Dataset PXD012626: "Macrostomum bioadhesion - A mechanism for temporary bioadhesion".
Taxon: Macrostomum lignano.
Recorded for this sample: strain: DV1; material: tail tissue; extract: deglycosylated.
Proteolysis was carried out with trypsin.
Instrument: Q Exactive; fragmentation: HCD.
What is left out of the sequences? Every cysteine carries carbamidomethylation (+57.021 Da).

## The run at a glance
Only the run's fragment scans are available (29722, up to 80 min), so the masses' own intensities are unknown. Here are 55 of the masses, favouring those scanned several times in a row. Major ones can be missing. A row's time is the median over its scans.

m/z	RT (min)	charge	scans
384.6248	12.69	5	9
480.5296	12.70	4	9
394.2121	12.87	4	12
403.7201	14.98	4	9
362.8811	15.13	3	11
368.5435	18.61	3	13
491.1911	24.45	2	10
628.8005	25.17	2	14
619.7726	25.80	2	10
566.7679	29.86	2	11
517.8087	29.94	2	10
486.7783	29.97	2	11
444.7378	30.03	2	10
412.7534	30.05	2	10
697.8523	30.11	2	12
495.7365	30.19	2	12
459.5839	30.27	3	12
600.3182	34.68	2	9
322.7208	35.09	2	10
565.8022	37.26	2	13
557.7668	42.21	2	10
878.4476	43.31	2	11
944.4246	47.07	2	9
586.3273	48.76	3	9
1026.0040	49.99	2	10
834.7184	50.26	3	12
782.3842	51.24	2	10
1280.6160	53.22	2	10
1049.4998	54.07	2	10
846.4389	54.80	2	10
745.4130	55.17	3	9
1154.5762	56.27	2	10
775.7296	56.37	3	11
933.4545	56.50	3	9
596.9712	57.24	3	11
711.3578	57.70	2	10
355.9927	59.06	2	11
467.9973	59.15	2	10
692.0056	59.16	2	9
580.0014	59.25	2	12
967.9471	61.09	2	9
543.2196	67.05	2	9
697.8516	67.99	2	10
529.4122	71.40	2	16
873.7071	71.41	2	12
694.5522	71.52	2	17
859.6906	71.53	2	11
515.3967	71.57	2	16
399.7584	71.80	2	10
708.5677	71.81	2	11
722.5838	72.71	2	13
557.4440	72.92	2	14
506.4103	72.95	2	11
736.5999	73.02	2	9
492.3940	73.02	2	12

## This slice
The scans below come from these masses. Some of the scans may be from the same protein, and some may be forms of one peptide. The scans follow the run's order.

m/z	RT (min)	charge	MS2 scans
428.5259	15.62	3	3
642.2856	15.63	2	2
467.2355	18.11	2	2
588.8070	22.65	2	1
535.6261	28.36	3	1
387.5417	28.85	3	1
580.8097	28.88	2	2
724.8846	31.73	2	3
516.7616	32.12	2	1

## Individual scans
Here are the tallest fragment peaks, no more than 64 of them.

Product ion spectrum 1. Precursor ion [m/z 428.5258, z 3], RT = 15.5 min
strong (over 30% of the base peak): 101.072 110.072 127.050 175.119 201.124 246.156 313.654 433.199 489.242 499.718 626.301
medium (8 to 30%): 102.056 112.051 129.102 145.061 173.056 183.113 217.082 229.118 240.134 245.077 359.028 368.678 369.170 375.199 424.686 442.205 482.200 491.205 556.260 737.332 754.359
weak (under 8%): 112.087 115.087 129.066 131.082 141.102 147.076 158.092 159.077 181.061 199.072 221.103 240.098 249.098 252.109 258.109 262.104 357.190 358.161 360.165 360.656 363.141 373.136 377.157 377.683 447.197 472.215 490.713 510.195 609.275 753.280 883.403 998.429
ID: GDLDEQHNEAR
Probability correct: 0.99
From: Myosin heavy chain (BOX15_Mlig030327g1, A0A267EE99)
Labelled peaks:
- 626.301: y5
- 499.718: y8++
- 489.242: y4
- 246.156: y2
- 201.124: int(DL-CO)
- 110.072: Imm-H
- 101.072: Imm-Q
- 313.654: y5++
- 175.119: y1
- 433.199: y7-H2O++
- 173.056: b2
- 145.061: a2
- 368.678: y6-H2O++
- 369.170: y6-NH3++
- 217.082: int(DE-CO)
- 491.205: y8-NH3++
- 229.118: int(DL)
- 556.260: y9++
- 375.199: y3
- 754.359: y6
- 245.077: int(DE)
- 442.205: y7++
- 737.332: y6-NH3
- 102.056: Imm-E
- 883.403: y7
- 158.092: y1-NH3
- 472.215: y4-NH3
- 240.098: int(EQ-H2O)
- 490.713: y8-H2O++
- 377.683: y6++
- 998.429: y8
- 373.136: int(DEQ)
- 112.087: Imm-R-NH3
- 358.161: int(LDE)
- 357.190: y3-H2O
- 609.275: y5-NH3
- 510.195: int(DEQH)
- 252.109: int(HN)
- 258.109: int(EQ)

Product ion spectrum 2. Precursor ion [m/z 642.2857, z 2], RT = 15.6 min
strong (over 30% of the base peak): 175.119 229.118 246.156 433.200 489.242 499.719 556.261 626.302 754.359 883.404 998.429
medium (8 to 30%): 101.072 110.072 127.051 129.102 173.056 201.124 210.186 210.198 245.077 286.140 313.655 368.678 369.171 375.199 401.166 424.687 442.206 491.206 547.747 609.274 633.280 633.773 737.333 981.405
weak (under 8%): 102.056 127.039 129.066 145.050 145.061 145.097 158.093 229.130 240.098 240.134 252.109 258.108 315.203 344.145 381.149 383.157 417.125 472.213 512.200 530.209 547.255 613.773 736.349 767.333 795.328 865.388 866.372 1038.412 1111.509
The same neutral mass as scan 1, in a different charge state and at about the same time. Recurring here: that scan's y5, y5++, y6, y7, y7++, y8, y8++ and y9++.
ID: GDLDEQHNEAR
Probability correct: 0.99
From: Myosin heavy chain (BOX15_Mlig030327g1, A0A267EE99)
Labelled peaks:
- 626.302: y5
- 246.156: y2
- 489.242: y4
- 998.429: y8
- 754.359: y6
- 556.261: y9++
- 175.119: y1
- 883.404: y7
- 499.719: y8++
- 433.200: y7-H2O++
- 229.118: int(DL)
- 110.072: Imm-H
- 375.199: y3
- 286.140: b3
- 737.333: y6-NH3
- 401.166: b4
- 633.773: precursor-NH3++
- 442.206: y7++
- 173.056: b2
- 491.206: y8-NH3++
- 313.655: y5++
- 245.077: int(DE)
- 369.171: y6-NH3++
- 633.280: precursor-H2O++
- 101.072: Imm-Q
- 201.124: int(DL-CO)
- 981.405: y8-NH3
- 547.747: y9-NH3++
- 609.274: y5-NH3
- 368.678: y6-H2O++
- 530.209: b5
- 613.773: y10++
- 865.388: y7-H2O
- 145.061: a2
- 795.328: b7
- 344.145: int(DLD)
- 1038.412: b9
- 240.098: int(EQ-H2O)
- 1111.509: y9
- 472.213: y4-NH3
- 767.333: a7
- 512.200: b5-H2O
- 258.108: int(EQ)
- 252.109: int(HN)
- 158.093: y1-NH3
- 229.130: y2-NH3
- 381.149: int(HNE)
- 866.372: y7-NH3
- 547.255: y9-H2O++
- 102.056: Imm-E
- 736.349: y6-H2O
- 383.157: b4-H2O

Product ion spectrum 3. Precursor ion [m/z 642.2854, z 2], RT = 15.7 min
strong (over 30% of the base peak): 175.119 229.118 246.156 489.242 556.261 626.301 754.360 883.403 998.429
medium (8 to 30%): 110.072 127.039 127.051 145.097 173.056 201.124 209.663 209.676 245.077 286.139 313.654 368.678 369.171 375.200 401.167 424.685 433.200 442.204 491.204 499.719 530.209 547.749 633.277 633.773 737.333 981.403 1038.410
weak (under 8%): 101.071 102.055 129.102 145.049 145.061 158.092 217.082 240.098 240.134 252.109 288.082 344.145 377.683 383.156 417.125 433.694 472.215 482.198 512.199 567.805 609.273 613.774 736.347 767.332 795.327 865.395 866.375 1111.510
The same precursor as scan 2 and at about the same time. Shared peaks include that scan's y6, y7, y7++, y8, y8++, y9, y9++ and y10++.
ID: GDLDEQHNEAR
Probability correct: 0.99
From: Myosin heavy chain (BOX15_Mlig030327g1, A0A267EE99)
Labelled peaks:
- 626.301: y5
- 246.156: y2
- 489.242: y4
- 998.429: y8
- 754.360: y6
- 175.119: y1
- 556.261: y9++
- 883.403: y7
- 229.118: int(DL)
- 499.719: y8++
- 433.200: y7-H2O++
- 110.072: Imm-H
- 401.167: b4
- 375.200: y3
- 286.139: b3
- 442.204: y7++
- 737.333: y6-NH3
- 173.056: b2
- 313.654: y5++
- 368.678: y6-H2O++
- 633.773: precursor-NH3++
- 245.077: int(DE)
- 201.124: int(DL-CO)
- 530.209: b5
- 633.277: precursor-H2O++
- 369.171: y6-NH3++
- 1038.410: b9
- 491.204: y8-NH3++
- 547.749: y9-NH3++
- 981.403: y8-NH3
- 512.199: b5-H2O
- 145.061: a2
- 613.774: y10++
- 433.694: y7-NH3++
- 383.156: b4-H2O
- 472.215: y4-NH3
- 101.071: Imm-Q
- 252.109: int(HN)
- 795.327: b7
- 217.082: int(DE-CO)
- 767.332: a7
- 865.395: y7-H2O
- 1111.510: y9
- 609.273: y5-NH3
- 102.055: Imm-E
- 377.683: y6++
- 866.375: y7-NH3
- 736.347: y6-H2O
- 158.092: y1-NH3
- 344.145: int(DLD)

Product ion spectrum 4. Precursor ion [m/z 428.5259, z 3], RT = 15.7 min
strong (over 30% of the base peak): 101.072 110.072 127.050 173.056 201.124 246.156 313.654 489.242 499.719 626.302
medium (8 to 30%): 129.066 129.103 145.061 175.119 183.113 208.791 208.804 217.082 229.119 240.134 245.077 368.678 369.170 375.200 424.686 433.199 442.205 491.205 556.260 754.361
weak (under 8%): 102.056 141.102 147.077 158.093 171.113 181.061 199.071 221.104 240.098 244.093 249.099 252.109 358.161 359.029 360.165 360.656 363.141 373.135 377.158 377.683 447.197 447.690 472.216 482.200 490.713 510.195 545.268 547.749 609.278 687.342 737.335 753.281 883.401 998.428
Same precursor as scan 1 and at about the same time. Recurring here: scan 1's y5++, y6, y6++, y7, y7++, y8, y8++ and y9++.
ID: GDLDEQHNEAR
Probability correct: 0.99
From: Myosin heavy chain (BOX15_Mlig030327g1, A0A267EE99)
Labelled peaks:
- 499.719: y8++
- 626.302: y5
- 489.242: y4
- 246.156: y2
- 201.124: int(DL-CO)
- 110.072: Imm-H
- 313.654: y5++
- 101.072: Imm-Q
- 173.056: b2
- 433.199: y7-H2O++
- 145.061: a2
- 175.119: y1
- 369.170: y6-NH3++
- 368.678: y6-H2O++
- 217.082: int(DE-CO)
- 229.119: int(DL)
- 491.205: y8-NH3++
- 245.077: int(DE)
- 375.200: y3
- 754.361: y6
- 556.260: y9++
- 442.205: y7++
- 737.335: y6-NH3
- 102.056: Imm-E
- 490.713: y8-H2O++
- 883.401: y7
- 252.109: int(HN)
- 377.683: y6++
- 472.216: y4-NH3
- 158.093: y1-NH3
- 998.428: y8
- 358.161: int(LDE)
- 373.135: int(DEQ)
- 510.195: int(DEQH)
- 244.093: int(NE)
- 609.278: y5-NH3
- 547.749: y9-NH3++

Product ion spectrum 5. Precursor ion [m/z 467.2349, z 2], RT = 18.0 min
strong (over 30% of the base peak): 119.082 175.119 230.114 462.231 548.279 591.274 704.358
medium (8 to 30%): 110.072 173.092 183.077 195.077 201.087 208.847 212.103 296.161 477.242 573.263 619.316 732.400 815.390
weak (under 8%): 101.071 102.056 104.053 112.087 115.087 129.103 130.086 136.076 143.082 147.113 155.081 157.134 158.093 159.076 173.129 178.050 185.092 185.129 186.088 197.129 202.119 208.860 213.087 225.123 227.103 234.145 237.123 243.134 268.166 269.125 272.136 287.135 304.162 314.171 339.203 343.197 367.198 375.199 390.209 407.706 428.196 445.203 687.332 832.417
ID: TQLESAER
Probability correct: 0.99
From: Myosin heavy chain (BOX15_Mlig030327g1, A0A267EE99)
Labelled peaks:
- 704.358: y6
- 230.114: b2
- 591.274: y5
- 462.231: y4
- 175.119: y1
- 201.087: int(AE)
- 173.092: int(AE-CO)
- 815.390: y7-NH3
- 212.103: b2-H2O
- 573.263: y5-H2O
- 183.077: int(AE-H2O)
- 102.056: Imm-E
- 202.119: a2
- 375.199: y3
- 407.706: y7-H2O++
- 101.071: Imm-Q
- 158.093: y1-NH3
- 287.135: y2-NH3
- 343.197: b3
- 445.203: y4-NH3
- 112.087: Imm-R-NH3
- 687.332: y6-NH3
- 159.076: int(SA)
- 213.087: b2-NH3
- 832.417: y7
- 225.123: int(LE-H2O)
- 243.134: int(LE)
- 304.162: y2

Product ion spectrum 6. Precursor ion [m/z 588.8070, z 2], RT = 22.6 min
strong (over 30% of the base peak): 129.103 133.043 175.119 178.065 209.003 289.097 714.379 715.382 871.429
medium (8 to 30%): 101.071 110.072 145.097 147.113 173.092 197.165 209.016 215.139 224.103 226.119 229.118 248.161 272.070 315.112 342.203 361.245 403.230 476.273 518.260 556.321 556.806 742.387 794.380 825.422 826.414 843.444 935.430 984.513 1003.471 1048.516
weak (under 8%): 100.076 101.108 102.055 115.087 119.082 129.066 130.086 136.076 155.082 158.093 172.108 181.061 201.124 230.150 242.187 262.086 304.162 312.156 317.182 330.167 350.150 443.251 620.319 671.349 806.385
ID: KLEADINAM[Oxidation]R
Probability correct: 0.90
From: Myosin heavy chain (BOX15_Mlig030327g1, A0A267EE99)
Labelled peaks:
- 175.119: y1
- 871.429: y8-CH4SO
- 984.513: y9-CH4SO
- 742.387: y7-CH4SO
- 556.806: precursor-CH4SO++
- 556.321: y5-CH4SO
- 935.430: y8
- 1048.516: y9
- 806.385: y7
- 671.349: y6-CH4SO
- 101.108: a1
- 620.319: y5
- 158.093: y1-NH3
- 242.187: b2
- 102.055: Imm-E

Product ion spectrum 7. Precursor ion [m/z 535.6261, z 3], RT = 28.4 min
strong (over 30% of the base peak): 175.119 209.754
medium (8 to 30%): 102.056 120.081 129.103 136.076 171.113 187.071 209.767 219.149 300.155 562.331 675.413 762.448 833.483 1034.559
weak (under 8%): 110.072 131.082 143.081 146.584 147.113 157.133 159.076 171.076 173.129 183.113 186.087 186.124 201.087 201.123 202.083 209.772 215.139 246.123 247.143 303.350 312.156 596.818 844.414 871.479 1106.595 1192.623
ID: IGELSASNASLSATKR
Probability correct: 0.99
From: Myosin heavy chain (BOX15_Mlig030327g1, A0A267EE99)
Labelled peaks:
- 175.119: y1
- 762.448: y7
- 562.331: y5
- 171.113: b2
- 300.155: b3
- 675.413: y6
- 1034.559: y10
- 102.056: Imm-E
- 833.483: y8
- 1192.623: y12
- 596.818: y12++

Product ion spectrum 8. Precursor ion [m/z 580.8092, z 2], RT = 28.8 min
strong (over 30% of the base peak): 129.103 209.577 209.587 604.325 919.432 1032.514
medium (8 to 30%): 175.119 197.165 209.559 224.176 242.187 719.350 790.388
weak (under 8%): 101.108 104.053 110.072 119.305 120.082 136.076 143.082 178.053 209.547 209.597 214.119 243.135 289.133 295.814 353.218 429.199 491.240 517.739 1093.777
Against scan 6, this peptide measures about 16.00 Da lighter. The peaks in common include that scan's b2 and y1. Shifted by that mass: scan 6's y5 to 604.325, y7 to 790.388, y8 to 919.432, y9 to 1032.514.
ID: KLEADINAMR
Probability correct: 0.99
From: Myosin heavy chain (BOX15_Mlig030327g1, A0A267EE99)
Labelled peaks:
- 919.432: y8
- 1032.514: y9
- 604.325: y5
- 790.388: y7
- 175.119: y1
- 719.350: y6
- 242.187: b2
- 224.176: b2-H2O
- 101.108: a1
- 243.135: int(LE)
- 289.133: y2-NH3
- 429.199: int(LEAD)
- 353.218: b3-H2O
- 491.240: y4
- 104.053: Imm-M

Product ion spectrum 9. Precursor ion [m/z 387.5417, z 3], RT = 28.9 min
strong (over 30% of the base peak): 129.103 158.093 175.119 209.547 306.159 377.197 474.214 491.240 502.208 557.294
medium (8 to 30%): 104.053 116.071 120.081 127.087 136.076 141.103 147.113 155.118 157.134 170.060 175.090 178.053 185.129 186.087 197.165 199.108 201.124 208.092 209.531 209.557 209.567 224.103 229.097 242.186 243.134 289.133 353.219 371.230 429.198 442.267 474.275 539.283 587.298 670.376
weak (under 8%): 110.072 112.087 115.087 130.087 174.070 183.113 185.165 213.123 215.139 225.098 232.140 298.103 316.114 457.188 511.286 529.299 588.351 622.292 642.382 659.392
Same neutral mass as scan 8, in a different charge state and at about the same time. Shared peaks include scan 8's b2, y1 and y4.
ID: KLEADINAMR
Probability correct: 0.99
From: Myosin heavy chain (BOX15_Mlig030327g1, A0A267EE99)
Labelled peaks:
- 175.119: y1
- 557.294: b5
- 491.240: y4
- 474.214: y4-NH3
- 377.197: y3
- 306.159: y2
- 158.093: y1-NH3
- 289.133: y2-NH3
- 442.267: b4
- 104.053: Imm-M
- 587.298: y5-NH3
- 539.283: b5-H2O
- 371.230: b3
- 242.186: b2
- 429.198: int(LEAD)
- 353.219: b3-H2O
- 243.134: int(LE)
- 670.376: b6
- 186.087: int(NA)
- 529.299: a5
- 642.382: a6
- 112.087: Imm-R-NH3
- 316.114: int(EAD)
- 215.139: int(LE-CO)
- 298.103: int(EAD-H2O)
- 213.123: b4-NH3++

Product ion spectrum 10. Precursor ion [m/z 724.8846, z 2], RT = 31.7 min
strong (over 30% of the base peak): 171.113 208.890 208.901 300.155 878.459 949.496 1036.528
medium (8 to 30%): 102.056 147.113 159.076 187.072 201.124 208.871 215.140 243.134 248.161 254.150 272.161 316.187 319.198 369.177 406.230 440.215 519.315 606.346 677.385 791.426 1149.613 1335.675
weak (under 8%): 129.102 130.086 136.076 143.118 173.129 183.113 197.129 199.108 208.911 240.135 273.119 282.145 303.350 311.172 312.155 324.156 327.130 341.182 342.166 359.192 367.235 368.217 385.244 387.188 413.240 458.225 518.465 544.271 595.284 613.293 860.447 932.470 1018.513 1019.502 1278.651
Compared with scan 7, the neutral mass is about 156.10 Da lighter. Shared peaks include that scan's b2 and b3. Shifted by that mass: scan 7's y5 to 406.230 (y4 here), y6 to 519.315 (y5 here), y7 to 606.346 (y6 here), y8 to 677.385 (y7 here), y10 to 878.459 (y9 here).
ID: IGELSASNASLSATK
Probability correct: 0.99
From: Myosin heavy chain (BOX15_Mlig030327g1, A0A267EE99)
Labelled peaks:
- 300.155: b3
- 1036.528: y11
- 171.113: b2
- 878.459: y9
- 949.496: y10
- 406.230: y4
- 102.056: Imm-E
- 187.072: int(GE)
- 606.346: y6
- 1149.613: y12
- 272.161: a3
- 243.134: int(EL)
- 791.426: y8
- 677.385: y7
- 215.140: int(EL-CO)
- 248.161: y2
- 519.315: y5
- 1335.675: y14
- 159.076: int(SA)
- 201.124: int(LS)
- 147.113: y1
- 319.198: y3
- 1018.513: y11-H2O
- 143.118: a2
- 413.240: b4
- 387.188: int(GELS)
- 129.102: y1-H2O
- 385.244: a4
- 173.129: int(LS-CO)
- 860.447: y9-H2O
- 1278.651: y13
- 130.086: y1-NH3
- 273.119: int(ASN)
- 359.192: int(LSAS)
- 183.113: int(LS-H2O)
- 1019.502: y11-NH3
- 282.145: b3-H2O
- 932.470: y10-NH3

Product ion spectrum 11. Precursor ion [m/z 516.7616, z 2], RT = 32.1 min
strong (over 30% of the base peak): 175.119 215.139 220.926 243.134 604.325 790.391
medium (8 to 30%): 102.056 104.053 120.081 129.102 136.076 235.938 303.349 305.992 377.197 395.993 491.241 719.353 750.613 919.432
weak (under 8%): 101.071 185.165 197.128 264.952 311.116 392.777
Compared with scan 9, the neutral mass is about 128.09 Da lighter. Recurring here: that scan's y1, y3 and y4. Moved by the same mass: that scan's b3 to 243.134 (b2 here).
ID: LEADINAMR
Probability correct: 0.99
From: Myosin heavy chain (BOX15_Mlig030327g1, A0A267EE99)
Labelled peaks:
- 215.139: a2
- 790.391: y7
- 175.119: y1
- 604.325: y5
- 243.134: b2
- 719.353: y6
- 919.432: y8
- 102.056: Imm-E
- 491.241: y4
- 104.053: Imm-M
- 377.197: y3

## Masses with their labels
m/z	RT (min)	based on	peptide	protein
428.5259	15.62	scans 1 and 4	GDLDEQHNEAR	Myosin heavy chain (A0A267EE99)
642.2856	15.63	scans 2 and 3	GDLDEQHNEAR	Myosin heavy chain (A0A267EE99)
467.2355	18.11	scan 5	TQLESAER	Myosin heavy chain (A0A267EE99)
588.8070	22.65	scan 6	KLEADINAM[Oxidation]R	Myosin heavy chain (A0A267EE99)
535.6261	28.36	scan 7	IGELSASNASLSATKR	Myosin heavy chain (A0A267EE99)
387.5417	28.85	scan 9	KLEADINAMR	Myosin heavy chain (A0A267EE99)
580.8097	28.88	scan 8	KLEADINAMR	Myosin heavy chain (A0A267EE99)
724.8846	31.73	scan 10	IGELSASNASLSATK	Myosin heavy chain (A0A267EE99)
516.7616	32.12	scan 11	LEADINAMR	Myosin heavy chain (A0A267EE99)

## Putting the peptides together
- Scans 1, 2, 3, 4, 5, 6, 7, 8, 9, 10 and 11: 6 peptides of Myosin heavy chain (BOX15_Mlig030327g1, A0A267EE99). These scans cover residues 1687-1694 and 1710-1746 of its 1943 residues.